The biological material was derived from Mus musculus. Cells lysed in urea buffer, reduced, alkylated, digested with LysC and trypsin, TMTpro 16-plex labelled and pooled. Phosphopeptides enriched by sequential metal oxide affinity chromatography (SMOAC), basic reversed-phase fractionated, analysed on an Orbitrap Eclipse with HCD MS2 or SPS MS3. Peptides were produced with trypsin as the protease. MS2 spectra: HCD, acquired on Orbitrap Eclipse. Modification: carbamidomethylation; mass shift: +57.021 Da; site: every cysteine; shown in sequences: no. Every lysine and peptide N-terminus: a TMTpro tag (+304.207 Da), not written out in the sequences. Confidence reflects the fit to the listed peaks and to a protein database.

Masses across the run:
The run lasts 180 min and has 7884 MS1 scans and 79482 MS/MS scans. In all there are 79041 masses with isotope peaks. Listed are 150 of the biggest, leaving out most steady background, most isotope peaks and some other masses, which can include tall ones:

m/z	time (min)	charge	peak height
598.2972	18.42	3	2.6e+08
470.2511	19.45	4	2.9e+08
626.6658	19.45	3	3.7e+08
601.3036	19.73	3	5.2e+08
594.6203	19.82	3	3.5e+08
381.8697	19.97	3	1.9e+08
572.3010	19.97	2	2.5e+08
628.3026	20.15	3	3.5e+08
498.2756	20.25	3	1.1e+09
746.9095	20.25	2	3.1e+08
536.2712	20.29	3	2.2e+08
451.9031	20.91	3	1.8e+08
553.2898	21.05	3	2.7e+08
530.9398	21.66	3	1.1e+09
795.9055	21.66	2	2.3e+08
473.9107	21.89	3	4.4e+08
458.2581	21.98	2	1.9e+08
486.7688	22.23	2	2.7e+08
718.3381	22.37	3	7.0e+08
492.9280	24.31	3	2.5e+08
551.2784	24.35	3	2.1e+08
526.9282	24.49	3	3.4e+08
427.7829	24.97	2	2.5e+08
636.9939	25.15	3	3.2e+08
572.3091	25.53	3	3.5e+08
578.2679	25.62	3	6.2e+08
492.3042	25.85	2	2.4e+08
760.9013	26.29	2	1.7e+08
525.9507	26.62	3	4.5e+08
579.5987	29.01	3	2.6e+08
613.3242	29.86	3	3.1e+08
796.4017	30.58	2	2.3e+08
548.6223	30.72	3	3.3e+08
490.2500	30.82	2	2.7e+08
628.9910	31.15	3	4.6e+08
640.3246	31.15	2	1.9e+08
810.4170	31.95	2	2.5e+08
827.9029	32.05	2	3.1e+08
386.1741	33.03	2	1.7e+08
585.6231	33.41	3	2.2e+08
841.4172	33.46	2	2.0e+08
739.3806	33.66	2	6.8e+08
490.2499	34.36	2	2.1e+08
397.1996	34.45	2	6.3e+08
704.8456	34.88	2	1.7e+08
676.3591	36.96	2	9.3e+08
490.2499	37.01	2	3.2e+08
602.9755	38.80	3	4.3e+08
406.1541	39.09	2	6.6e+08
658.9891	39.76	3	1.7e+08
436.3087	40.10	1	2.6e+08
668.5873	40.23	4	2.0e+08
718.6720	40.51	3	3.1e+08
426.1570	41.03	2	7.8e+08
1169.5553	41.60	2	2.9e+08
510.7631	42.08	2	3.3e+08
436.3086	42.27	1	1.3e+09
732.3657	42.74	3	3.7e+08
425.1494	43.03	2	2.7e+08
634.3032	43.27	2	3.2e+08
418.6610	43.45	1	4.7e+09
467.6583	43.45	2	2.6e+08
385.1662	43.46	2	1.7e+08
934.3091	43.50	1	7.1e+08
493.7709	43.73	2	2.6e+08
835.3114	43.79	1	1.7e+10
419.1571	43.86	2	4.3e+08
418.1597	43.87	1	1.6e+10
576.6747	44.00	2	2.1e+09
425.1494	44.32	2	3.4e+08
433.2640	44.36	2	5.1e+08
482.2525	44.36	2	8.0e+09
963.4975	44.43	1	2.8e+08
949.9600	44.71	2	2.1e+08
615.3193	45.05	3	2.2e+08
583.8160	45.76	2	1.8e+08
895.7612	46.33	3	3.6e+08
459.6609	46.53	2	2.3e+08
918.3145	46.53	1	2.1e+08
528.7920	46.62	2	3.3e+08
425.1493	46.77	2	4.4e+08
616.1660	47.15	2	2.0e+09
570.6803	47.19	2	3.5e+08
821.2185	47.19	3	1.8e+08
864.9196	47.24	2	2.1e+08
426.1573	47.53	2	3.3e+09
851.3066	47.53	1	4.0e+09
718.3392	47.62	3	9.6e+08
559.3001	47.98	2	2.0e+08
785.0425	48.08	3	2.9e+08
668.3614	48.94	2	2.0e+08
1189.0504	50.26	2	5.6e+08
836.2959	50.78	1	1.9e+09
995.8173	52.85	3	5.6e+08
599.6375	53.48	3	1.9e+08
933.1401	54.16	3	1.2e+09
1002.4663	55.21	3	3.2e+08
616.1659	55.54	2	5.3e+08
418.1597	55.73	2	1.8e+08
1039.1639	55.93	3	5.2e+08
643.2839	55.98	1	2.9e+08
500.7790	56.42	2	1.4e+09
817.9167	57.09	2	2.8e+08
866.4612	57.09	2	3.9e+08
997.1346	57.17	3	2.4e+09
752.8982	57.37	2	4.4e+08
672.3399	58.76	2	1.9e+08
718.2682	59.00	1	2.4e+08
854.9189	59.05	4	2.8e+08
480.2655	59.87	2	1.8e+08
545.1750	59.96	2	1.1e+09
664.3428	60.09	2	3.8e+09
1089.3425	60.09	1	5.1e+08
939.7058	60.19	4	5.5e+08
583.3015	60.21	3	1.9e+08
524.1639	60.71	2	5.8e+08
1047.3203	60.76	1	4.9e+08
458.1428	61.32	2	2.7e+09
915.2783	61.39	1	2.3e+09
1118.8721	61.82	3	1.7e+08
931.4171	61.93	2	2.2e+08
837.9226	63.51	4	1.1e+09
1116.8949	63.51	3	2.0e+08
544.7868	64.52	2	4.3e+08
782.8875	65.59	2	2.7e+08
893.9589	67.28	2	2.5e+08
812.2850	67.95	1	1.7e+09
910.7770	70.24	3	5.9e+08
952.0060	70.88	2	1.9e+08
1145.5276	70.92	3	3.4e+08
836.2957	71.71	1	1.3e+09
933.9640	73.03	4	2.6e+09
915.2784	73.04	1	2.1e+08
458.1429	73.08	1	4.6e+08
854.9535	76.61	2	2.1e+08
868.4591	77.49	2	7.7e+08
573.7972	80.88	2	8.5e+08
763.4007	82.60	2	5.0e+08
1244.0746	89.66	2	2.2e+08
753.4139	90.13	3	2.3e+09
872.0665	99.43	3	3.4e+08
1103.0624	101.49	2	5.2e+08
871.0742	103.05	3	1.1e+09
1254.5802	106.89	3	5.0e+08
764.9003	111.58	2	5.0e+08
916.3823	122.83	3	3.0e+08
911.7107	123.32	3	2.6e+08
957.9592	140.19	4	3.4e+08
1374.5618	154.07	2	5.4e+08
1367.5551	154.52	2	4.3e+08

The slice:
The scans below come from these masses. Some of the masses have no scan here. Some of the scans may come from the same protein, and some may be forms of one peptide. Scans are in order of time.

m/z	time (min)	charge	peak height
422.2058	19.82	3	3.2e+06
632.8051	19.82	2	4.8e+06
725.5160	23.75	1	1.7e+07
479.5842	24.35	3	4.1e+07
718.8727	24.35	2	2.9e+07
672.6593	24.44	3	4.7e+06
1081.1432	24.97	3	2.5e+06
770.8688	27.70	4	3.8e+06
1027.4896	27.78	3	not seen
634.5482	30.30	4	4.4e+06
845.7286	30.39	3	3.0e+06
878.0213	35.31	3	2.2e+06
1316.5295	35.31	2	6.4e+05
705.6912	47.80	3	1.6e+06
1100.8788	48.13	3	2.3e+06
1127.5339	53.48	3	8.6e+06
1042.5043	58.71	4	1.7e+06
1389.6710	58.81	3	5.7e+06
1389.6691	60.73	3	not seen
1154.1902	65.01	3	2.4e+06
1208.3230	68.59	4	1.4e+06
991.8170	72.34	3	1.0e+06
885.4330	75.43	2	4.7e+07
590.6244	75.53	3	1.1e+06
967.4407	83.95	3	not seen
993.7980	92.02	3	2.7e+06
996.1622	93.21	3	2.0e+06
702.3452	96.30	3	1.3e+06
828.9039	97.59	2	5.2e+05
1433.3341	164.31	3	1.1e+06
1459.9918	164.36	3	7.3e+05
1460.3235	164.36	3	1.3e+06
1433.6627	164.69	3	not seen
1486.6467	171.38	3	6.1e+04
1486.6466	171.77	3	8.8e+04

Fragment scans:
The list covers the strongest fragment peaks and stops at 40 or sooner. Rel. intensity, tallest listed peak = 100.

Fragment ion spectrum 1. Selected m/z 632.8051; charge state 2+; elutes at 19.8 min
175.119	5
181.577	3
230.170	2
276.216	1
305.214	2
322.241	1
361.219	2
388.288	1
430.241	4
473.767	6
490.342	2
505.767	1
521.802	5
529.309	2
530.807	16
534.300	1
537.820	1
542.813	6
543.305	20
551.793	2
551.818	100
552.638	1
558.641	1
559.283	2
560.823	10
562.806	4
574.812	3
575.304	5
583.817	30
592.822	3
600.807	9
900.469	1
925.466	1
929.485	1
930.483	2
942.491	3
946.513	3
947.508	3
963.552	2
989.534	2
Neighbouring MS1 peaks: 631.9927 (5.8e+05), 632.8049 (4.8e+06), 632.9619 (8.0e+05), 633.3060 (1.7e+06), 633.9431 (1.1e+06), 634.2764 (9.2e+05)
Peak labels: y1 = 175.119, y3 = 361.219, y4-H3PO4 = 430.241, y5-H3PO4 = 559.283, precursor-H3PO4++ = 583.817, precursor-CH4SO++ = 600.807, whole tag = 305.214
Best hit: M[Oxidation]RES[Phospho]VSR (confidence 90%); or M[Oxidation]RESVS[Phospho]R (confidence 10%)
Protein: RAF proto-oncogene serine/threonine-protein kinase (Raf1, Q99N57)

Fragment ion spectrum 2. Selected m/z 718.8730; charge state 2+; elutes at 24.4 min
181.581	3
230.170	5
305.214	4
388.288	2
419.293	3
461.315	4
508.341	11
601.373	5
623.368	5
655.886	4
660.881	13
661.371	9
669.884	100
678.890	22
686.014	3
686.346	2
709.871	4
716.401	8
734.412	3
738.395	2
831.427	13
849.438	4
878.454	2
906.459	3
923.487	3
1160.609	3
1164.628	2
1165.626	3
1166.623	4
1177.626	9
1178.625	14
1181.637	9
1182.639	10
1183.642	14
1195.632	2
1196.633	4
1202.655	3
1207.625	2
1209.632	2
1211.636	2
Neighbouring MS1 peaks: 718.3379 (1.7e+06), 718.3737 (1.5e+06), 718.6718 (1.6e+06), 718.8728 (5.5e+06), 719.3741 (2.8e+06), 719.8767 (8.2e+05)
Peak labels: y2 = 508.341, y3 = 623.368, y4 = 738.395, b1 = 461.315, y6-H3PO4 = 878.454, b3-H3PO4 = 601.373, b4-H3PO4 = 716.401, b5-H3PO4 = 831.427, precursor-H3PO4++ = 669.884, precursor-H2O++ = 709.871, whole tag = 305.214
Best hit: RAS[Phospho]DDGK (confidence 99%)
Protein: RAF proto-oncogene serine/threonine-protein kinase (Raf1, Q99N57)

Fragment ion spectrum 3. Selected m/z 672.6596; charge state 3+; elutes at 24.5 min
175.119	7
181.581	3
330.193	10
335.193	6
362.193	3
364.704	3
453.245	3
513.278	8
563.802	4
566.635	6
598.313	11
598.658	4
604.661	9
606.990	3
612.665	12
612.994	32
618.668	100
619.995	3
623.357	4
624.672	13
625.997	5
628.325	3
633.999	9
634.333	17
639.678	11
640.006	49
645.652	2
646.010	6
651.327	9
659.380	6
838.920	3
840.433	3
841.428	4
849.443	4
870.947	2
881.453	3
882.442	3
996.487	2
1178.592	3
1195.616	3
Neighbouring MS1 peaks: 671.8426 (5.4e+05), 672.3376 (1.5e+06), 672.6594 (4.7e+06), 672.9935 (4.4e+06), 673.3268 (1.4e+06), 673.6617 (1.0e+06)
Peak labels: y1 = 175.119, y5 = 513.278, y6++ = 335.193, y11++ = 563.802, b3++ = 362.193, y10-NH3 = 996.487, y12-H3PO4 = 1195.616, y12-H3PO4++ = 598.313, b3-CH4SO = 659.380, b5-H3PO4++ = 453.245, precursor-H3PO4+++ = 640.006, precursor-CH4SO+++ = 651.327
Best hit: RM[Oxidation]DS[Phospho]IAGSERPGPSR (confidence 90%)
Protein: 17S U2 SnRNP complex component HTATSF1 (Htatsf1, Q8BGC0)

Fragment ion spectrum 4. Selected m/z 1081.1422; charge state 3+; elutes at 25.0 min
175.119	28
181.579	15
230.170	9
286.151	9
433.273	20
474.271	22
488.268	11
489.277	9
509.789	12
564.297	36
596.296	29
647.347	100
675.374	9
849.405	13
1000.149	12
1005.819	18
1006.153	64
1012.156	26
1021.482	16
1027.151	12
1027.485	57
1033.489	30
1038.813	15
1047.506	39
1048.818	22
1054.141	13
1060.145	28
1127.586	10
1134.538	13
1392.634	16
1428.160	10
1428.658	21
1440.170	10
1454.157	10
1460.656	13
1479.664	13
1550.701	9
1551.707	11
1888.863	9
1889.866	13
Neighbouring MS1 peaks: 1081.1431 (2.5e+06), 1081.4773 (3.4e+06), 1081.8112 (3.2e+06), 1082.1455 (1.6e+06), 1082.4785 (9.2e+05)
Peak labels: y1 = 175.119, y4 = 489.277, y6 = 647.347, y8 = 849.405, y10 = 1047.506, y11 = 1134.538, y14 = 1392.634, y15 = 1479.664, y16 = 1550.701, b1 = 433.273, b3 = 675.374, b6++ = 488.268, y2-NH3 = 286.151, y20-CH4SO = 1888.863, b8-H3PO4++ = 596.296, y16 isotope = 1551.707, y20-CH4SO isotope = 1889.866
Best hit: QQNSGRM[Oxidation]S[Phospho]PM[Oxidation]GTASGSNSPTSDSASVQR (confidence 85%); or another sequence or form (confidence 15%)
Protein: AN1-type zinc finger protein 5 (Zfand5, O88878)

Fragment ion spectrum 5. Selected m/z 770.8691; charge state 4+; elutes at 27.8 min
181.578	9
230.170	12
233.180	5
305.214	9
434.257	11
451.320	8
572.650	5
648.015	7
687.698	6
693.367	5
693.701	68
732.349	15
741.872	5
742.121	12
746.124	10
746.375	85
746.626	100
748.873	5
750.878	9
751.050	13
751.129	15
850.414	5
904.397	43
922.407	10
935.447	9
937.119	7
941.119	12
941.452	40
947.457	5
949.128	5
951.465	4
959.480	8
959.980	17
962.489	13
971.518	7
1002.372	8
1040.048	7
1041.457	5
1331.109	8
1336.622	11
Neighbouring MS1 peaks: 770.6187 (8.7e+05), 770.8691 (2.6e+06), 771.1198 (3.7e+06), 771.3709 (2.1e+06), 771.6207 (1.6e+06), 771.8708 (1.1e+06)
Peak labels: y1 = 451.320, y10+++ = 572.650, y12++ = 971.518, y12+++ = 648.015, y13++ = 1040.048, y13+++ = 693.701, y15+++ = 751.050, b1 = 434.257, b7 = 1002.372, b5-H3PO4 = 732.349, b7-H3PO4 = 904.397, b8-H3PO4 = 1041.457, precursor-H3PO4++++ = 746.375, whole tag = 305.214, precursor-H3PO4++++ isotope = 746.626
Best hit: EGGS[Phospho]DGDHPEREGGEGCSKK (confidence 90%)
Protein: 17S U2 SnRNP complex component HTATSF1 (Htatsf1, Q8BGC0)

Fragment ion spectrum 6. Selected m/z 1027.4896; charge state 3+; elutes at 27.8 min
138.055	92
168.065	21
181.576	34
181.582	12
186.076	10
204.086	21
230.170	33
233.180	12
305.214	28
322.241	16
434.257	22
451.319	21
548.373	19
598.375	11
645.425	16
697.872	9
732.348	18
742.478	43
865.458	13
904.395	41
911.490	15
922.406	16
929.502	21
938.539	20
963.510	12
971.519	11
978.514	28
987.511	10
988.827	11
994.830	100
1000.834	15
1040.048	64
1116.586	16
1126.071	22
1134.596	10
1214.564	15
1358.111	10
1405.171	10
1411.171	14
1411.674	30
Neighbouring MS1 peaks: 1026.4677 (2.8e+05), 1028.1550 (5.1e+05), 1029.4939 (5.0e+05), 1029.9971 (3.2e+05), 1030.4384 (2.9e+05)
The same neutral mass as scan 5, at another charge and at about the same time. The peaks in common include that scan's b1, y1, y12++ and y13++.
Peak labels: y1 = 451.319, y12++ = 971.519, y13++ = 1040.048, y15++ = 1126.071, b1 = 434.257, b5-H3PO4 = 732.348, b7-H3PO4 = 904.395, precursor-H3PO4+++ = 994.830, whole tag = 305.214
Best hit: EGGS[Phospho]DGDHPEREGGEGCSKK (confidence 90%)
Protein: 17S U2 SnRNP complex component HTATSF1 (Htatsf1, Q8BGC0)

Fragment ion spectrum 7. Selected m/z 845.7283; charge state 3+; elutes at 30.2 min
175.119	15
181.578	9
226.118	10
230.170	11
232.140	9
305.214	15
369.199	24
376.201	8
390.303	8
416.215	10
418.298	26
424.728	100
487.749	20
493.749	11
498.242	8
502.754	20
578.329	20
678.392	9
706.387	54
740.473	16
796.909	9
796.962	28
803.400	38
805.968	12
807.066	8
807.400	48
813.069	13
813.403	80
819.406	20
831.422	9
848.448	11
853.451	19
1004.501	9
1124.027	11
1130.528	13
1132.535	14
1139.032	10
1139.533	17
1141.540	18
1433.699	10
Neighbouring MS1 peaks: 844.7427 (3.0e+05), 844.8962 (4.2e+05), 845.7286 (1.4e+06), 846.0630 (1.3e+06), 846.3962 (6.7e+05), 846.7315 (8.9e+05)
Peak labels: y1 = 175.119, y2 = 232.140, y3 = 369.199, y4 = 498.242, y6++ = 376.201, y7 = 848.448, y7++ = 424.728, b1 = 418.298, b2 = 578.329, b3 = 706.387, b10 = 1433.699, y7-NH3 = 831.422, y7-NH3++ = 416.215, y9-H3PO4 = 1004.501, y9-H3PO4++ = 502.754, a1 = 390.303, a3 = 678.392, precursor-H3PO4+++ = 813.069, internal QP = 226.118, whole tag = 305.214
Best hit: LCQPQNATTDSS[Phospho]PPREHGR (confidence 90%); or LCQPQNATTDS[Phospho]SPPREHGR (confidence 5%)
Protein: RNA polymerase II elongation factor ELL (Ell, O08856)

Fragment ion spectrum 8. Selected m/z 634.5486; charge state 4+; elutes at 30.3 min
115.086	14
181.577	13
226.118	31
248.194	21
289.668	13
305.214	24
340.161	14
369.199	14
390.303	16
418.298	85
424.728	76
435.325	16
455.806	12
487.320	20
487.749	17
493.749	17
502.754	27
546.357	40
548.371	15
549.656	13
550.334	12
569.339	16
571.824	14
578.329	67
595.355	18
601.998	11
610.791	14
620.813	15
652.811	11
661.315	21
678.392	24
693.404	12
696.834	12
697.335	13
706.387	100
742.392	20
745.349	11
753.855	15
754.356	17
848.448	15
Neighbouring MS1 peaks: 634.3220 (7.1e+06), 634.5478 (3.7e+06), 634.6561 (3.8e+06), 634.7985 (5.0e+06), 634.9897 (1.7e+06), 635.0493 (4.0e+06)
The same neutral mass as scan 7, at another charge and at about the same time. Recurring here: that scan's b1, b2, b3, y3, y7 and y7++.
Peak labels: y3 = 369.199, y7 = 848.448, y7++ = 424.728, b1 = 418.298, b2 = 578.329, b3 = 706.387, y9-H3PO4++ = 502.754, y11-H3PO4++ = 610.791, y12-H3PO4++ = 661.315, y13-H3PO4++ = 696.834, y14-H3PO4++ = 753.855, a1 = 390.303, a2 = 550.334, a3 = 678.392, internal QP = 226.118, internal PQN = 340.161, whole tag = 305.214, y13-H3PO4++ isotope = 697.335, y14-H3PO4++ isotope = 754.356
Best hit: LCQPQNATTDSS[Phospho]PPREHGR (confidence 85%); or LCQPQNATTDS[Phospho]SPPREHGR (confidence 10%)
Protein: RNA polymerase II elongation factor ELL (Ell, O08856)

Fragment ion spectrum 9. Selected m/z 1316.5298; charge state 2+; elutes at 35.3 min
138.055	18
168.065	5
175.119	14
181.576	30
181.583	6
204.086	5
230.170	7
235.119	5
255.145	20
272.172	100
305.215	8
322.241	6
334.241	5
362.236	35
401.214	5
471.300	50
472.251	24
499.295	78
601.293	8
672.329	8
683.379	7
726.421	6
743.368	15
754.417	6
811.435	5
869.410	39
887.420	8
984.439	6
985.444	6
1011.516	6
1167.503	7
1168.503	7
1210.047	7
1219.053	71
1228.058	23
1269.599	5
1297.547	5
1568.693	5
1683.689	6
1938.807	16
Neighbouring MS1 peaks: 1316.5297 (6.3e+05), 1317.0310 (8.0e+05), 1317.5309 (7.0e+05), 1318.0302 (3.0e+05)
Peak labels: y1 = 175.119, y2 = 272.172, y3 = 401.214, y4 = 472.251, y5 = 601.293, y6 = 672.329, y7 = 743.368, b1 = 362.236, b2 = 499.295, b4 = 683.379, b5 = 754.417, b6 = 811.435, b8 = 1011.516, b10 = 1269.599, y2-NH3 = 255.145, y9-H3PO4 = 869.410, y10-H3PO4 = 984.439, a1 = 334.241, a2 = 471.300, a5 = 726.421, internal HP = 235.119, whole tag = 305.215, y10-H3PO4 isotope = 985.444
Best hit: GHPSAGAEEEGGS[Phospho]DGS[Phospho]AAEAEPR (confidence 99%)
Protein: Eukaryotic translation initiation factor 3 subunit B (Eif3b, Q8JZQ9)

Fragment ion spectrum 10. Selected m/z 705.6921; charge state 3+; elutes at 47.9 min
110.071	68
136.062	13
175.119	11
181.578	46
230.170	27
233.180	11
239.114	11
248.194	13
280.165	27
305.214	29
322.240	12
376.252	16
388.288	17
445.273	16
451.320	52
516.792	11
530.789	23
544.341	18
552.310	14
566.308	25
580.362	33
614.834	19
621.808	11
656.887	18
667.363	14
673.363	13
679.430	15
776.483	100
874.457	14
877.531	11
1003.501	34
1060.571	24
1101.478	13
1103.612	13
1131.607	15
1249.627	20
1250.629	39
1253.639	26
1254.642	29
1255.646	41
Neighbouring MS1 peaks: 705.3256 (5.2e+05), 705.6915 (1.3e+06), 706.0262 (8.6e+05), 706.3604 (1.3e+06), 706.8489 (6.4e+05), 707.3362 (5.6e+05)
Peak labels: y1 = 451.320, y2 = 580.362, y3 = 679.430, y4 = 776.483, y5 = 877.531, b1 = 376.252, b7 = 1101.478, y8-NH3 = 1255.646, b2-H3PO4 = 445.273, b3-H3PO4 = 544.341, b6-H3PO4 = 874.457, b7-H3PO4 = 1003.501, internal HT = 239.114, Imm-H = 110.071, whole tag = 305.214
Best hit: AS[Phospho]VSNEEHTPVEK (confidence 95%)
Protein: Chimaerin (Chn2, Q3V2R3)

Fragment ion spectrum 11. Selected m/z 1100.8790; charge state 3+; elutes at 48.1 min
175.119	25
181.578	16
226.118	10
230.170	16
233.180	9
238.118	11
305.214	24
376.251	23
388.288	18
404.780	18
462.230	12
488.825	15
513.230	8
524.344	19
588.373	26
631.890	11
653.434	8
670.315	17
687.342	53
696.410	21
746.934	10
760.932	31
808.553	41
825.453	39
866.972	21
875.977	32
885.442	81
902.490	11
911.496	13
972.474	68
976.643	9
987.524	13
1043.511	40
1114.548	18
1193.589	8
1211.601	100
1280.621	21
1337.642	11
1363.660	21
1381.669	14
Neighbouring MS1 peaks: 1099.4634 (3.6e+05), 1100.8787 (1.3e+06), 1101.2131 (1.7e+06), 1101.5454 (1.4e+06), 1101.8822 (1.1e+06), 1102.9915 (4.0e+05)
Peak labels: y1 = 175.119, y4 = 462.230, y6 = 687.342, y8 = 885.442, y9 = 972.474, y10 = 1043.511, y11 = 1114.548, y12 = 1211.601, b1 = 376.251, b2 = 808.553, b2++ = 404.780, b4 = 976.643, b4++ = 488.825, b5++ = 524.344, b6++ = 588.373, b7++ = 631.890, b8++ = 696.410, b9++ = 760.932, b10++ = 825.453, b11++ = 875.977, b12++ = 911.496, y6-NH3 = 670.315, y12-H2O = 1193.589, y13-H3PO4 = 1280.621, y14-H3PO4 = 1381.669, b11-H2O++ = 866.972, b12-H2O++ = 902.490, internal PQ = 226.118, internal PQSAE = 513.230, whole tag = 305.214
Best hit: AKPAAQSEEETATS[Phospho]PAASPTPQSAER (confidence 98%)
Protein: Eukaryotic translation initiation factor 3 subunit B (Eif3b, Q8JZQ9)

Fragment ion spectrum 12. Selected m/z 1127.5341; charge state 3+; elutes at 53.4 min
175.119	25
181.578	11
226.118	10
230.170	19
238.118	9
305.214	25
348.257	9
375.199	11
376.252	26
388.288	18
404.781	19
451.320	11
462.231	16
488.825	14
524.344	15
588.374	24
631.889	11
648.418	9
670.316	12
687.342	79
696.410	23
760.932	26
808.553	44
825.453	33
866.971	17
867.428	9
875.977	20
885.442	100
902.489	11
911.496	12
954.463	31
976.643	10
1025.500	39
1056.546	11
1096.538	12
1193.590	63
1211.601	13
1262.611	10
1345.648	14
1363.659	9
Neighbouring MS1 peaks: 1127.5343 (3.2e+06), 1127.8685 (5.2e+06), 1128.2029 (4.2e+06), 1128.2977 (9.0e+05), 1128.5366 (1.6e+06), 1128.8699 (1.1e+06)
Relative to scan 11, the neutral mass is about 79.97 Da heavier. The peaks in common include that scan's b9++, b10++, b11++, b12++, y1, y4, y6 and y8.
Peak labels: y1 = 175.119, y3 = 375.199, y4 = 462.231, y6 = 687.342, y8 = 885.442, b1 = 376.252, b2 = 808.553, b2++ = 404.781, b4 = 976.643, b4++ = 488.825, b5++ = 524.344, b6++ = 588.374, b7++ = 631.889, b8++ = 696.410, b9++ = 760.932, b10++ = 825.453, b11++ = 875.977, b12++ = 911.496, y6-NH3 = 670.316, y8-H2O = 867.428, y9-H3PO4 = 954.463, y10-H3PO4 = 1025.500, y11-H3PO4 = 1096.538, y12-H3PO4 = 1193.590, b11-H2O++ = 866.971, b12-H2O++ = 902.489, a1 = 348.257, internal PQ = 226.118, whole tag = 305.214
Best hit: AKPAAQSEEETATS[Phospho]PAAS[Phospho]PTPQSAER (confidence 85%); or AKPAAQSEEET[Phospho]ATSPAAS[Phospho]PTPQSAER (confidence 5%)
Protein: Eukaryotic translation initiation factor 3 subunit B (Eif3b, Q8JZQ9)

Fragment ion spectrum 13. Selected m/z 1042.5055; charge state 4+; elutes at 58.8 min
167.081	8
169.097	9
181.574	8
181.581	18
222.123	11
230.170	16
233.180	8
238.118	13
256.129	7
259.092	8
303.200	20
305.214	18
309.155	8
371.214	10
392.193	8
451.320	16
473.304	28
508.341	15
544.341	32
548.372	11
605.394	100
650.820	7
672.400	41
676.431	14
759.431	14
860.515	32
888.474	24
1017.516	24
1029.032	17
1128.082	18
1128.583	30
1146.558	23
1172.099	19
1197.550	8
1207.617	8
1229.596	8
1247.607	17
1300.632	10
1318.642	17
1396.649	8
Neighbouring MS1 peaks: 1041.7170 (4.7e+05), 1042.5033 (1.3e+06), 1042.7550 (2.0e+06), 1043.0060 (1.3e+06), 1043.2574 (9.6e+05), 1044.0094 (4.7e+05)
Peak labels: y1 = 451.320, y2 = 508.341, y3 = 605.394, y3++ = 303.200, y4 = 676.431, y6 = 860.515, y17++ = 1029.032, y19++ = 1128.082, b2 = 473.304, b3 = 544.341, b4 = 672.400, b5 = 759.431, b6 = 888.474, b7 = 1017.516, b8 = 1146.558, b9 = 1247.607, b10 = 1318.642, b9-H2O = 1229.596, b10-H2O = 1300.632, internal PA = 169.097, internal ASP-H2O = 238.118, internal ASP = 256.129, internal EE = 259.092, whole tag = 305.214, y19++ isotope = 1128.583
Best hit: PAAQSEEETATS[Phospho]PAASPTPQSAERSPSQEPSAPGK (confidence 50%); or PAAQSEEETATSPAAS[Phospho]PTPQSAERSPSQEPSAPGK (confidence 30%); or PAAQSEEETAT[Phospho]SPAASPTPQSAERSPSQEPSAPGK (confidence 5%); or another sequence or form (confidence 15%)
Protein: Eukaryotic translation initiation factor 3 subunit B (Eif3b, Q8JZQ9)

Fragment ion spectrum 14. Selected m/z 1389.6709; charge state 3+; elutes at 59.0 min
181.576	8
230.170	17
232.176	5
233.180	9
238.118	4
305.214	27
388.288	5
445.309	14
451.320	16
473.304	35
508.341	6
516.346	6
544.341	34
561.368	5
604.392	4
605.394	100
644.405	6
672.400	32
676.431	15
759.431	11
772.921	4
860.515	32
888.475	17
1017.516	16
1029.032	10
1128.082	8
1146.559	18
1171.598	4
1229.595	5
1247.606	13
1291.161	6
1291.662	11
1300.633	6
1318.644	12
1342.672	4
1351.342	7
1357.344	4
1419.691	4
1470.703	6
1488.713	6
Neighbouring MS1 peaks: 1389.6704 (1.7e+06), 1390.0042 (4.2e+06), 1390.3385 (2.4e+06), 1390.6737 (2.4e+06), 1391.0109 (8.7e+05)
Peak labels: y1 = 451.320, y2 = 508.341, y3 = 605.394, y4 = 676.431, y6 = 860.515, y12++ = 772.921, y17++ = 1029.032, y19++ = 1128.082, y20++ = 1171.598, y23++ = 1291.161, b2 = 473.304, b3 = 544.341, b4 = 672.400, b5 = 759.431, b6 = 888.475, b7 = 1017.516, b8 = 1146.559, b9 = 1247.606, b10 = 1318.644, b11 = 1419.691, b9-H2O = 1229.595, b10-H2O = 1300.633, b12-H3PO4 = 1488.713, a2 = 445.309, a3 = 516.346, a4 = 644.405, whole tag = 305.214, y23++ isotope = 1291.662
Best hit: PAAQSEEETATS[Phospho]PAASPTPQSAERSPSQEPSAPGK (confidence 98%)
Protein: Eukaryotic translation initiation factor 3 subunit B (Eif3b, Q8JZQ9)

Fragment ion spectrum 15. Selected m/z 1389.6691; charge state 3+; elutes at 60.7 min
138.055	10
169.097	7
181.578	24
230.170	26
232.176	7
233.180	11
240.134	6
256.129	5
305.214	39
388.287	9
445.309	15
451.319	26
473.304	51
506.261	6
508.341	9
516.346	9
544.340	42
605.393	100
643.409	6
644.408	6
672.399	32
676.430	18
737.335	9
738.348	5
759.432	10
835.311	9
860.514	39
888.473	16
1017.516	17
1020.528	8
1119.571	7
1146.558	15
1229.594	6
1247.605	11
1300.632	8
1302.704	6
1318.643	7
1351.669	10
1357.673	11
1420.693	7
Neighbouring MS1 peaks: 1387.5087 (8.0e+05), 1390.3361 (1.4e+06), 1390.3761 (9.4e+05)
Peak labels: y1 = 451.319, y2 = 508.341, y3 = 605.393, y4 = 676.430, y6 = 860.514, b2 = 473.304, b3 = 544.340, b4 = 672.399, b5 = 759.432, b6 = 888.473, b7 = 1017.516, b8 = 1146.558, b9 = 1247.605, b10 = 1318.643, y19-NH3++ = 1119.571, b9-H2O = 1229.594, b10-H2O = 1300.632, a2 = 445.309, a3 = 516.346, a4 = 644.408, internal PA = 169.097, internal PAA = 240.134, internal ASP = 256.129, whole tag = 305.214
Best hit: PAAQSEEETATS[Phospho]PAASPTPQSAERSPSQEPSAPGK (confidence 35%); or PAAQSEEETATSPAASPTPQSAERS[Phospho]PSQEPSAPGK (confidence 15%); or PAAQSEEETATSPAAS[Phospho]PTPQSAERSPSQEPSAPGK (confidence 10%); or PAAQSEEETAT[Phospho]SPAASPTPQSAERSPSQEPSAPGK (confidence 5%); or another sequence or form (confidence 35%)
Protein: Eukaryotic translation initiation factor 3 subunit B (Eif3b, Q8JZQ9), if the peptide is right

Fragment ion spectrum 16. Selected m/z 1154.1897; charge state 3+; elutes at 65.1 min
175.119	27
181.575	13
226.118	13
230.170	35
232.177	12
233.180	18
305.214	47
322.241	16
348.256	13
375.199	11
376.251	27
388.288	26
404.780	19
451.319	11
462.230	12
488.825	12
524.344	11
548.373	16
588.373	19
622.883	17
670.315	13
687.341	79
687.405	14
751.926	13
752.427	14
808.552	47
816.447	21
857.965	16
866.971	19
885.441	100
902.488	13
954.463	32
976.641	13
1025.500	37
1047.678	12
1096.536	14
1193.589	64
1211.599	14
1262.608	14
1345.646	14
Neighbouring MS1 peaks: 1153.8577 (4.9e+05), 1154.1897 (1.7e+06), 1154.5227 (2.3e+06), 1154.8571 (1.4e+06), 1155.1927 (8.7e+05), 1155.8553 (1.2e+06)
Compared with scan 12, this peptide measures about 79.97 Da heavier. Recurring here: that scan's b4++, b5++, b6++, y1, y3, y4, y6 and y8.
Peak labels: y1 = 175.119, y3 = 375.199, y4 = 462.230, y6 = 687.341, y8 = 885.441, b1 = 376.251, b2 = 808.552, b2++ = 404.780, b4 = 976.641, b4++ = 488.825, b5 = 1047.678, b5++ = 524.344, b6++ = 588.373, y6-NH3 = 670.315, y9-H3PO4 = 954.463, y10-H3PO4 = 1025.500, y11-H3PO4 = 1096.536, y12-H3PO4 = 1193.589, b7-H3PO4++ = 622.883, b8-H3PO4++ = 687.405, b9-H3PO4++ = 751.926, b10-H3PO4++ = 816.447, b11-H3PO4++ = 866.971, b12-H3PO4++ = 902.488, a1 = 348.256, internal PQ = 226.118, whole tag = 305.214, b9-H3PO4++ isotope = 752.427
Best hit: AKPAAQS[Phospho]EEETATS[Phospho]PAAS[Phospho]PTPQSAER (confidence 90%); or AKPAAQS[Phospho]EEETAT[Phospho]SPAAS[Phospho]PTPQSAER (confidence 5%)
Protein: Eukaryotic translation initiation factor 3 subunit B (Eif3b, Q8JZQ9)

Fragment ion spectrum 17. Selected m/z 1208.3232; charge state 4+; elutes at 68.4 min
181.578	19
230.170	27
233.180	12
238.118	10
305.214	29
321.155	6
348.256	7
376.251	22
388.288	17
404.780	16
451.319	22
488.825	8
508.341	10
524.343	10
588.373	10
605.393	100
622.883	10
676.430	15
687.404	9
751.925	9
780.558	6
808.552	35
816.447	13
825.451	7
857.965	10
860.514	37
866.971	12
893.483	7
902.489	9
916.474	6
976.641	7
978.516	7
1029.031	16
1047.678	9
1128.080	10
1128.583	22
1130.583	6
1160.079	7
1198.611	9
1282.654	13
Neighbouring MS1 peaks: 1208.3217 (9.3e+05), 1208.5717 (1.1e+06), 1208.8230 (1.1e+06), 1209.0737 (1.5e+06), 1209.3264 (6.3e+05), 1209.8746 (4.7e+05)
Compared with scan 14, the neutral mass is about 663.27 Da heavier. Recurring here: that scan's y1, y2, y3, y4, y6, y17++ and y19++.
Peak labels: y1 = 451.319, y2 = 508.341, y3 = 605.393, y4 = 676.430, y6 = 860.514, y15++ = 916.474, y17++ = 1029.031, y19++ = 1128.080, b1 = 376.251, b2 = 808.552, b2++ = 404.780, b4 = 976.641, b4++ = 488.825, b5 = 1047.678, b5++ = 524.343, b6++ = 588.373, b7-H3PO4++ = 622.883, b8-H3PO4++ = 687.404, b9-H3PO4++ = 751.925, b10-H3PO4++ = 816.447, b11-H3PO4++ = 866.971, b12-H3PO4++ = 902.489, a1 = 348.256, a2 = 780.558, whole tag = 305.214, y19++ isotope = 1128.583
Best hit: AKPAAQS[Phospho]EEETATS[Phospho]PAAS[Phospho]PTPQSAERSPSQEPSAPGK (confidence 65%); or AKPAAQS[Phospho]EEETATSPAAS[Phospho]PT[Phospho]PQSAERSPSQEPSAPGK (confidence 10%); or AKPAAQS[Phospho]EEETATS[Phospho]PAASPT[Phospho]PQSAERSPSQEPSAPGK (confidence 5%); or AKPAAQS[Phospho]EEETAT[Phospho]SPAAS[Phospho]PTPQSAERSPSQEPSAPGK (confidence 5%)
Protein: Eukaryotic translation initiation factor 3 subunit B (Eif3b, Q8JZQ9)

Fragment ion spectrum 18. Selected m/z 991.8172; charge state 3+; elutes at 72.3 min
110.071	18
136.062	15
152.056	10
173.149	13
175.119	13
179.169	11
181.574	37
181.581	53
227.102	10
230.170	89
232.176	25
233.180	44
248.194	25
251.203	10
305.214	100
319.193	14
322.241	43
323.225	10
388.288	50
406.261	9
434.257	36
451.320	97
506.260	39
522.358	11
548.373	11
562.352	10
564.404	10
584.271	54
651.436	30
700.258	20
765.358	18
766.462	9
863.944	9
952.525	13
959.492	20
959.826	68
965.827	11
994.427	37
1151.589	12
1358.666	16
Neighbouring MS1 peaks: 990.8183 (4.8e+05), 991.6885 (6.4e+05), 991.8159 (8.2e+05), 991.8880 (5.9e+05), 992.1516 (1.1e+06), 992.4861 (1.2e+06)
Peak labels: y1 = 451.320, y2 = 564.404, y3 = 651.436, y4 = 766.462, y6 = 952.525, b1 = 434.257, b4 = 765.358, b6 = 994.427, a1 = 406.261, whole tag = 305.214
Best hit: ESEDNDLGKES[Phospho]EGEDSLK (confidence 90%)
Protein: 17S U2 SnRNP complex component HTATSF1 (Htatsf1, Q8BGC0)

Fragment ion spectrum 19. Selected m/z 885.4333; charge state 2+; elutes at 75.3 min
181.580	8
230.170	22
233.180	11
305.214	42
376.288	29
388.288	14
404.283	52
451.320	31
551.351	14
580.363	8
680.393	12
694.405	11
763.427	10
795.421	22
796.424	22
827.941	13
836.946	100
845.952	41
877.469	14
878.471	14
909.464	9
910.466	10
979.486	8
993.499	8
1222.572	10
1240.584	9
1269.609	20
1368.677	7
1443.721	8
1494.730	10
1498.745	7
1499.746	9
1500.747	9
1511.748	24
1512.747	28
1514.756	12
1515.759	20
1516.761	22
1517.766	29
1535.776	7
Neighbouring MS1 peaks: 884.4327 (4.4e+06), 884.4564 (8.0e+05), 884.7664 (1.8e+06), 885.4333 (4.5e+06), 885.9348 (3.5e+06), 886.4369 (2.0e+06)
Peak labels: y1 = 451.320, y2 = 580.363, y3 = 694.405, b1 = 404.283, b2 = 551.351, b3 = 680.393, b4 = 795.421, b5 = 909.464, y4-H3PO4 = 763.427, y5-H3PO4 = 877.469, a1 = 376.288, whole tag = 305.214, b4 isotope = 796.424, y5-H3PO4 isotope = 878.471, b5 isotope = 910.466
Best hit: VFEDNS[Phospho]NEK (confidence 99%)
Protein: 17S U2 SnRNP complex component HTATSF1 (Htatsf1, Q8BGC0)

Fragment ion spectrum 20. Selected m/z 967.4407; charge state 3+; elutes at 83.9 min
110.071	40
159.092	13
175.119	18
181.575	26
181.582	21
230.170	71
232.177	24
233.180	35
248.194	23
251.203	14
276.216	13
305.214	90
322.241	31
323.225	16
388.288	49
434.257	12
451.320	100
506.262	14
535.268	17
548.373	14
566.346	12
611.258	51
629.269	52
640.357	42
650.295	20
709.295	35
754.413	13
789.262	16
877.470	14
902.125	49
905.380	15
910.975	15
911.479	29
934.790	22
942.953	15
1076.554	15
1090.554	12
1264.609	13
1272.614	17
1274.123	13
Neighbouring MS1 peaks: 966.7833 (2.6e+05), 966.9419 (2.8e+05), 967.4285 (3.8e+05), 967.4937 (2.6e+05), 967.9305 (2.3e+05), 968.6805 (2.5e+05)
Peak labels: y1 = 451.320, b2 = 535.268, b3 = 650.295, y5-H3PO4 = 877.470, b6-H3PO4 = 905.380, precursor-H3PO4+++ = 934.790, whole tag = 305.214
Best hit: DDDAS[Phospho]DKVFEDNS[Phospho]NEK (confidence 80%); or another sequence or form (confidence 20%)
Protein: 17S U2 SnRNP complex component HTATSF1 (Htatsf1, Q8BGC0), if the peptide is right

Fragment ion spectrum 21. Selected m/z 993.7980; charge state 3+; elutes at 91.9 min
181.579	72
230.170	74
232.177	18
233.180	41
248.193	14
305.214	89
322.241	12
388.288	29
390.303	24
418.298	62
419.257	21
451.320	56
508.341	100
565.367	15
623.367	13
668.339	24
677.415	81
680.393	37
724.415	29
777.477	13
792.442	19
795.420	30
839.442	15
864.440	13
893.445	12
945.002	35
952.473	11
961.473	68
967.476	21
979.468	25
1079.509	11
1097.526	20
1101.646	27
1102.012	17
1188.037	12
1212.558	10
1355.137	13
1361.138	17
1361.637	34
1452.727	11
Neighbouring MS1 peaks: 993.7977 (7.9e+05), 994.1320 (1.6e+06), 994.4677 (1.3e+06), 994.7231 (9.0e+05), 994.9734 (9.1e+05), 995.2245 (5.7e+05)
Peak labels: y1 = 451.320, y2 = 508.341, y3 = 623.367, y4 = 724.415, y5 = 839.442, y7 = 1097.526, y8 = 1212.558, b1 = 418.298, b2 = 565.367, b3 = 680.393, b4 = 795.420, y7-H2O = 1079.509, b5-H3PO4 = 864.440, b6-H3PO4 = 979.468, a1 = 390.303, whole tag = 305.214
Best hit: LFDDS[Phospho]DEKEDEEDTDGK (confidence 99%)
Protein: 17S U2 SnRNP complex component HTATSF1 (Htatsf1, Q8BGC0)

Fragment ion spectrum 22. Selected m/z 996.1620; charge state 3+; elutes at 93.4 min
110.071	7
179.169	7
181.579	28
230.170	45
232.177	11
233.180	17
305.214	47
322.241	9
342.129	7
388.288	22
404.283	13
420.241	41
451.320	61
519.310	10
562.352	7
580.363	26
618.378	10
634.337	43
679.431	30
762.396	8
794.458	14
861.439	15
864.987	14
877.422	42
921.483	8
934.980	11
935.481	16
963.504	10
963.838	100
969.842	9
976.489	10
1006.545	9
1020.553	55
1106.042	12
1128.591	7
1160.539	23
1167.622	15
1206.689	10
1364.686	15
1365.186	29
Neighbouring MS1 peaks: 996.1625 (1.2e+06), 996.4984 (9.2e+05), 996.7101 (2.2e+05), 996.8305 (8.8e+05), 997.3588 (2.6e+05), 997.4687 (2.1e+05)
Peak labels: y1 = 451.320, y2 = 580.363, y3 = 679.431, y4 = 794.458, y6 = 1020.553, y7 = 1167.622, y9++ = 864.987, b1 = 420.241, b2 = 519.310, b3 = 634.337, b4 = 762.396, b5 = 877.422, b6 = 976.489, y2-H2O = 562.352, y12-H3PO4++ = 1006.545, b8-H3PO4 = 1160.539, b10-H3PO4++ = 861.439, b11-H3PO4++ = 934.980, precursor-H3PO4+++ = 963.504, internal PED = 342.129, whole tag = 305.214, b11-H3PO4++ isotope = 935.481
Best hit: DVDQDVS[Phospho]DKEFPEDVEK (confidence 99%)
Protein: 17S U2 SnRNP complex component HTATSF1 (Htatsf1, Q8BGC0)

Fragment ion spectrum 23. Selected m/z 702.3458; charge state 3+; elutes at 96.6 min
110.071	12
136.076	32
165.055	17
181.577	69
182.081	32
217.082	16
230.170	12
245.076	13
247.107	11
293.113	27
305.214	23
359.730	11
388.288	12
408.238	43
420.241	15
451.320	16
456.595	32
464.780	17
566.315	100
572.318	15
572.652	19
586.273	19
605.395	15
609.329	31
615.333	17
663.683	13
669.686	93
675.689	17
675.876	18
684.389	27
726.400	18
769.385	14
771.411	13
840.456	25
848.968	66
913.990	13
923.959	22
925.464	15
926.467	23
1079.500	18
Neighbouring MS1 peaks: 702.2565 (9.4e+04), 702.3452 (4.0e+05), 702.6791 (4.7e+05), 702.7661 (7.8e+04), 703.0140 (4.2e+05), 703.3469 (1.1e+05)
Peak labels: y1 = 182.081, y9 = 1079.500, b1 = 420.241, y2-H2O = 293.113, b5-H3PO4++ = 408.238, b6-H3PO4++ = 464.780, b10-H3PO4++ = 684.389, b13-H3PO4++ = 848.968, precursor-H3PO4+++ = 669.686, internal DT = 217.082, internal DE = 245.076, Imm-Y = 136.076, whole tag = 305.214
Best hit: DRGLS[Phospho]IPRADTLDEY (confidence 99%)
Protein: U6 snRNA-associated Sm-like protein LSm1 (Lsm1, Q8VC85)

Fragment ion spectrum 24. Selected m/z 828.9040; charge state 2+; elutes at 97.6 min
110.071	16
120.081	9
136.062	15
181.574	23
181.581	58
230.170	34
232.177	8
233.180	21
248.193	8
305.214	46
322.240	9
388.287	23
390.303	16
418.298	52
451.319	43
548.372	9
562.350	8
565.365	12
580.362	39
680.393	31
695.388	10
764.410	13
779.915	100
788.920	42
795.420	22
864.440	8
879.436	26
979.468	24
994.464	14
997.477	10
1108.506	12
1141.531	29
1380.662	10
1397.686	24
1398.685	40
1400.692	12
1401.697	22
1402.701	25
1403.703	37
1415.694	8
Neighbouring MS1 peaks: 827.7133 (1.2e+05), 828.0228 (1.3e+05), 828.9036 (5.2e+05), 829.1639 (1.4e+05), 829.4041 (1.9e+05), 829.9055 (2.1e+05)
Against scan 21, the neutral mass is about 1322.58 Da lighter. Recurring here: scan 21's b1, b2, b3, b4 and y1.
Peak labels: y1 = 451.319, y2 = 580.362, y3 = 695.388, b1 = 418.298, b2 = 565.365, b3 = 680.393, b4 = 795.420, y2-H2O = 562.350, y4-H3PO4 = 764.410, y5-H3PO4 = 879.436, y6-H3PO4 = 994.464, y7-H3PO4 = 1141.531, b5-H3PO4 = 864.440, b6-H3PO4 = 979.468, b7-H3PO4 = 1108.506, a1 = 390.303, precursor-H3PO4++ = 779.915, Imm-F = 120.081, whole tag = 305.214
Best hit: LFDDS[Phospho]DEK (confidence 99%)
Protein: 17S U2 SnRNP complex component HTATSF1 (Htatsf1, Q8BGC0)

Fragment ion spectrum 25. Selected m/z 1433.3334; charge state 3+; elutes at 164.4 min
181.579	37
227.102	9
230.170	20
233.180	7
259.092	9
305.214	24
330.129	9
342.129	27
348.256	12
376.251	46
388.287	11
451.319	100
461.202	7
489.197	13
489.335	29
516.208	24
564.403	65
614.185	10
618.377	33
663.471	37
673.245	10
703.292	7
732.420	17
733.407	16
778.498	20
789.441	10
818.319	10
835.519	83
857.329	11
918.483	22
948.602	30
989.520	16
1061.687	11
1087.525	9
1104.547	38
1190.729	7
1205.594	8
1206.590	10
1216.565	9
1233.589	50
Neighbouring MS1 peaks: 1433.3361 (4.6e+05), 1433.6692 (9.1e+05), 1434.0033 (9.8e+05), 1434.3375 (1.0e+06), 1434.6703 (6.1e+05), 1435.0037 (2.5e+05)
Peak labels: y1 = 451.319, y2 = 564.403, y3 = 663.471, y4 = 778.498, y5 = 835.519, y6 = 948.602, y7 = 1061.687, y8 = 1190.729, b1 = 376.251, b2 = 489.335, b3 = 618.377, b4 = 732.420, b5 = 789.441, b6 = 918.483, b7 = 989.520, b8 = 1104.547, b9 = 1233.589, b8-NH3 = 1087.525, b9-NH3 = 1216.565, a1 = 348.256, a9 = 1205.594, internal EP = 227.102, internal EE = 259.092, internal VDD = 330.129, internal DEP = 342.129, internal PEDF = 489.197, internal PS[Phospho]FSD = 614.185, internal PEDFVD = 703.292, whole tag = 305.214, a9 isotope = 1206.590
Best hit: ALENGEADEPS[Phospho]FSDPEDFVDDVSEEELLGDVLK (confidence 35%); or ALENGEADEPSFSDPEDFVDDVS[Phospho]EEELLGDVLK (confidence 35%); or ALENGEADEPSFS[Phospho]DPEDFVDDVSEEELLGDVLK (confidence 30%)
Protein: Eukaryotic translation initiation factor 3 subunit B (Eif3b, Q8JZQ9)

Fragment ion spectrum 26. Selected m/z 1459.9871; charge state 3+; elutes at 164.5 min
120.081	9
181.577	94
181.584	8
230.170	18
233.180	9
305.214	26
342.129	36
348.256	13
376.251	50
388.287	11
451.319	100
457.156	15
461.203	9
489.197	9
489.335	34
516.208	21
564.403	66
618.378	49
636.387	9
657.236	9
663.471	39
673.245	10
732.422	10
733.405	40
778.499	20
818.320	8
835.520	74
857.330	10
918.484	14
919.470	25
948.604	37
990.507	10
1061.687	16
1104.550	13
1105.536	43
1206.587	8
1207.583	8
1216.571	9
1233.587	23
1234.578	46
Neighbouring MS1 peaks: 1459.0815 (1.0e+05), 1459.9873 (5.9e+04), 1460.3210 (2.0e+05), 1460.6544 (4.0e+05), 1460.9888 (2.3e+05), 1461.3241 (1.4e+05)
Peak labels: y1 = 451.319, y2 = 564.403, y3 = 663.471, y4 = 778.499, y5 = 835.520, y6 = 948.604, y7 = 1061.687, b1 = 376.251, b2 = 489.335, b3 = 618.378, b4 = 732.422, b6 = 918.484, b8 = 1104.550, b9 = 1233.587, b9-NH3 = 1216.571, a1 = 348.256, internal DEP = 342.129, internal DPED = 457.156, internal PEDF = 489.197, Imm-F = 120.081, whole tag = 305.214
Best hit: ALENGEADEPS[Phospho]FSDPEDFVDDVS[Phospho]EEELLGDVLK (confidence 35%); or ALENGEADEPS[Phospho]FS[Phospho]DPEDFVDDVSEEELLGDVLK (confidence 30%); or ALENGEADEPSFS[Phospho]DPEDFVDDVS[Phospho]EEELLGDVLK (confidence 25%)
Protein: Eukaryotic translation initiation factor 3 subunit B (Eif3b, Q8JZQ9)

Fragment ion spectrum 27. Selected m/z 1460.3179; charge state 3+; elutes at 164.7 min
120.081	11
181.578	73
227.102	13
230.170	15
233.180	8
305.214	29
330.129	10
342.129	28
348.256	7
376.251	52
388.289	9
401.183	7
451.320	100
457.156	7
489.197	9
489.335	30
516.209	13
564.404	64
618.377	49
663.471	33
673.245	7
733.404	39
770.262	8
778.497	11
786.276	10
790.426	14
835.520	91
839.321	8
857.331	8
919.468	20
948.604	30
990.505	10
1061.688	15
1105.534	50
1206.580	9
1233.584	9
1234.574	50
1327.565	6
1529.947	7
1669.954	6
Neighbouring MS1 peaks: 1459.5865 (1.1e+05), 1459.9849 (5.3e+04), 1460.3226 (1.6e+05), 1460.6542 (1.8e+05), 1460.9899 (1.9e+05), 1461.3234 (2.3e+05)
Peak labels: y1 = 451.320, y2 = 564.404, y3 = 663.471, y4 = 778.497, y5 = 835.520, y6 = 948.604, y7 = 1061.688, b1 = 376.251, b2 = 489.335, b3 = 618.377, b4 = 733.404, b5 = 790.426, b6 = 919.468, b7 = 990.505, b8 = 1105.534, b9 = 1234.574, a1 = 348.256, a9 = 1206.580, internal EP = 227.102, internal VDD = 330.129, internal DEP = 342.129, internal DPED = 457.156, internal PEDF = 489.197, Imm-F = 120.081, whole tag = 305.214
Best hit: ALEN[Deamidated]GEADEPS[Phospho]FS[Phospho]DPEDFVDDVSEEELLGDVLK (confidence 90%)
Protein: Eukaryotic translation initiation factor 3 subunit B (Eif3b, Q8JZQ9)

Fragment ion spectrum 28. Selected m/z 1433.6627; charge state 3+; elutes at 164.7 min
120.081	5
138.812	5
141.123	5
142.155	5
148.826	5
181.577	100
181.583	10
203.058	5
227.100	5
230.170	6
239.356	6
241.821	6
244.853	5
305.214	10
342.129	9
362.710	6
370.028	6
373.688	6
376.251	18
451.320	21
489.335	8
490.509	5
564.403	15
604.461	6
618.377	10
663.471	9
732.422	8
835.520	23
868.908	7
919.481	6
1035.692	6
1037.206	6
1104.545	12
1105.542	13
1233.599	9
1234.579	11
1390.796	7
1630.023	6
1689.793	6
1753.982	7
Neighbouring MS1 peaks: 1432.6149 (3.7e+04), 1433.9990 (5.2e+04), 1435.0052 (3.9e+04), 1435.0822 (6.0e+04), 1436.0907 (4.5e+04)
Compared with scan 27, this peptide measures about 79.97 Da lighter. Recurring here: that scan's b2, b3, b8, b9, y1, y2, y3 and y5.
Peak labels: y1 = 451.320, y2 = 564.403, y3 = 663.471, y5 = 835.520, b1 = 376.251, b2 = 489.335, b3 = 618.377, b8 = 1105.542, b9 = 1234.579, internal DEP = 342.129, Imm-F = 120.081, whole tag = 305.214
Best hit: ALEN[Deamidated]GEADEPS[Phospho]FSDPEDFVDDVSEEELLGDVLK (confidence 80%); or another sequence or form (confidence 20%)
Protein: Eukaryotic translation initiation factor 3 subunit B (Eif3b, Q8JZQ9), if the peptide is right

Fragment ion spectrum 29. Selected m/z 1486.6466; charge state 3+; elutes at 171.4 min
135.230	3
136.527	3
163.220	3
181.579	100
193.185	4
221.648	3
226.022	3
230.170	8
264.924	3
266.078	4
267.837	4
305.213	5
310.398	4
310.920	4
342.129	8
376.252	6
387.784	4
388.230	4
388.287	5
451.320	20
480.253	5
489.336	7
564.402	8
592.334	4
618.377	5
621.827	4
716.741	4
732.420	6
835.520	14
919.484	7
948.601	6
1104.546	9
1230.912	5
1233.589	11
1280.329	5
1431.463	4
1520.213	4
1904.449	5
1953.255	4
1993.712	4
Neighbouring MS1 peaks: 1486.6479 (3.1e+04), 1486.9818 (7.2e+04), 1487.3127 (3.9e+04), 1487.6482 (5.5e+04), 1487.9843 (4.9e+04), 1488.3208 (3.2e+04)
Relative to scan 27, the neutral mass is about 78.99 Da heavier. Recurring here: scan 27's b1, b2, b3, y1, y2, y5 and y6.
Peak labels: y1 = 451.320, y2 = 564.402, y5 = 835.520, y6 = 948.601, b1 = 376.252, b2 = 489.336, b3 = 618.377, b4 = 732.420, b8 = 1104.546, b9 = 1233.589, internal DEP = 342.129, whole tag = 305.213
Best hit: ALENGEADEPS[Phospho]FS[Phospho]DPEDFVDDVS[Phospho]EEELLGDVLK (confidence 70%); or another sequence or form (confidence 30%)
Protein: Eukaryotic translation initiation factor 3 subunit B (Eif3b, Q8JZQ9), if the peptide is right

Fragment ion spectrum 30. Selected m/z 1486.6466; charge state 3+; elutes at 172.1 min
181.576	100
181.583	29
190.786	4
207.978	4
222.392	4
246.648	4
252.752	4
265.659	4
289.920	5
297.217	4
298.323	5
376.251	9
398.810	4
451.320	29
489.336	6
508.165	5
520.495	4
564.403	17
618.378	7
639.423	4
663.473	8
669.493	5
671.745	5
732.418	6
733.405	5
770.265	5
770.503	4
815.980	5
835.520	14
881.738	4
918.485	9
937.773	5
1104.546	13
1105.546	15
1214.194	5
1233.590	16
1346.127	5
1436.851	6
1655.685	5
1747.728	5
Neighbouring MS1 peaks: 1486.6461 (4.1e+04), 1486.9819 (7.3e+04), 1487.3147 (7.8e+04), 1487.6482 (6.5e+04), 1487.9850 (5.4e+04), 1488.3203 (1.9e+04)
Relative to scan 27, the neutral mass is about 78.99 Da heavier. Recurring here: scan 27's b1, b2, b3, y1, y2, y3 and y5.
Peak labels: y1 = 451.320, y2 = 564.403, y3 = 663.473, y5 = 835.520, b1 = 376.251, b2 = 489.336, b3 = 618.378, b4 = 732.418, b6 = 918.485, b8 = 1104.546, b9 = 1233.590, b8 isotope = 1105.546
Best hit: ALENGEADEPS[Phospho]FS[Phospho]DPEDFVDDVS[Phospho]EEELLGDVLK (confidence 65%); or another sequence or form (confidence 35%)
Protein: Eukaryotic translation initiation factor 3 subunit B (Eif3b, Q8JZQ9), if the peptide is right

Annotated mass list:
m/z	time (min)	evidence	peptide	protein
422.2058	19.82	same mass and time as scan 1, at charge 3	M[Oxidation]RES[Phospho]VSR (site uncertain)	Raf1
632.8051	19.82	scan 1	M[Oxidation]RES[Phospho]VSR (site uncertain)	Raf1
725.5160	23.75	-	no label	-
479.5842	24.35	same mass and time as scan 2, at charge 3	RAS[Phospho]DDGK	Raf1
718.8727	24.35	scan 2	RAS[Phospho]DDGK	Raf1
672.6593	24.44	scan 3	RM[Oxidation]DS[Phospho]IAGSERPGPSR	Htatsf1
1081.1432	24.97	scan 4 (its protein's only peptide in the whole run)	QQNSGRM[Oxidation]S[Phospho]PM[Oxidation]GTASGSNSPTSDSASVQR	Zfand5 (rests on one peptide)
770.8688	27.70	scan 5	EGGS[Phospho]DGDHPEREGGEGCSKK	Htatsf1
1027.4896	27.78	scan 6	EGGS[Phospho]DGDHPEREGGEGCSKK	Htatsf1
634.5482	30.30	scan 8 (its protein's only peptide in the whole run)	LCQPQNATTDSS[Phospho]PPREHGR (site uncertain)	Ell (rests on one peptide)
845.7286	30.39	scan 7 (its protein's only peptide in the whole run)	LCQPQNATTDSS[Phospho]PPREHGR (site uncertain)	Ell (rests on one peptide)
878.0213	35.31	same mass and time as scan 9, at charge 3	GHPSAGAEEEGGS[Phospho]DGS[Phospho]AAEAEPR	Eif3b
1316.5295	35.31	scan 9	GHPSAGAEEEGGS[Phospho]DGS[Phospho]AAEAEPR	Eif3b
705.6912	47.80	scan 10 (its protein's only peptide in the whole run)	AS[Phospho]VSNEEHTPVEK	Chn2 (rests on one peptide)
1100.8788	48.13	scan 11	AKPAAQSEEETATS[Phospho]PAASPTPQSAER	Eif3b
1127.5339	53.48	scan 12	AKPAAQSEEETATS[Phospho]PAAS[Phospho]PTPQSAER (site uncertain)	Eif3b
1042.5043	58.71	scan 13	PAAQSEEETATS[Phospho]PAASPTPQSAERSPSQEPSAPGK (site uncertain)	Eif3b
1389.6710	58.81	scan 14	PAAQSEEETATS[Phospho]PAASPTPQSAERSPSQEPSAPGK	Eif3b
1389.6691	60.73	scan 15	PAAQSEEETATS[Phospho]PAASPTPQSAERSPSQEPSAPGK (only a guess)	Eif3b, if the peptide is right
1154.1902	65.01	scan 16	AKPAAQS[Phospho]EEETATS[Phospho]PAAS[Phospho]PTPQSAER (site uncertain)	Eif3b
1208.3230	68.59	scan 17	AKPAAQS[Phospho]EEETATS[Phospho]PAAS[Phospho]PTPQSAERSPSQEPSAPGK (site uncertain)	Eif3b
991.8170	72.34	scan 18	ESEDNDLGKES[Phospho]EGEDSLK	Htatsf1
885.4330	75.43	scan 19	VFEDNS[Phospho]NEK	Htatsf1
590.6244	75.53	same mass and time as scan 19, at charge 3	VFEDNS[Phospho]NEK	Htatsf1
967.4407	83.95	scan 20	DDDAS[Phospho]DKVFEDNS[Phospho]NEK (uncertain)	Htatsf1, if the peptide is right
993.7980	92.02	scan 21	LFDDS[Phospho]DEKEDEEDTDGK	Htatsf1
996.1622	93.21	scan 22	DVDQDVS[Phospho]DKEFPEDVEK	Htatsf1
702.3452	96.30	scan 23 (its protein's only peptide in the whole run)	DRGLS[Phospho]IPRADTLDEY	Lsm1 (rests on one peptide)
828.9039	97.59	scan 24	LFDDS[Phospho]DEK	Htatsf1
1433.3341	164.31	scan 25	ALENGEADEPS[Phospho]FSDPEDFVDDVSEEELLGDVLK (site uncertain)	Eif3b
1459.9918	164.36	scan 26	ALENGEADEPS[Phospho]FSDPEDFVDDVS[Phospho]EEELLGDVLK (site uncertain)	Eif3b
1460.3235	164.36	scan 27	ALEN[Deamidated]GEADEPS[Phospho]FS[Phospho]DPEDFVDDVSEEELLGDVLK	Eif3b
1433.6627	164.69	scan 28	ALEN[Deamidated]GEADEPS[Phospho]FSDPEDFVDDVSEEELLGDVLK (uncertain)	Eif3b, if the peptide is right
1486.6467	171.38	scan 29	ALENGEADEPS[Phospho]FS[Phospho]DPEDFVDDVS[Phospho]EEELLGDVLK (uncertain)	Eif3b, if the peptide is right
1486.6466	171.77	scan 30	ALENGEADEPS[Phospho]FS[Phospho]DPEDFVDDVS[Phospho]EEELLGDVLK (uncertain)	Eif3b, if the peptide is right

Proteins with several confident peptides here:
- Scans 1 and 2: 2 peptides of RAF proto-oncogene serine/threonine-protein kinase (Raf1, Q99N57). These scans cover residues 41-47 and 217-223 of its 648 residues.
- Scans 3, 5, 6, 18, 19, 21, 22 and 24: 7 peptides of 17S U2 SnRNP complex component HTATSF1 (Htatsf1, Q8BGC0). These scans cover residues 385-399, 452-471, 518-535, 572-588, 675-691 and 700-708 of its 757 residues. Scan 20 may belong here too.
- Scans 9, 11, 12, 13, 14, 16, 17, 25, 26 and 27: 5 peptides of Eukaryotic translation initiation factor 3 subunit B (Eif3b, Q8JZQ9). These scans cover residues 62-98 and 108-163 of its 803 residues. Scans 15, 28, 29 and 30 may belong here too.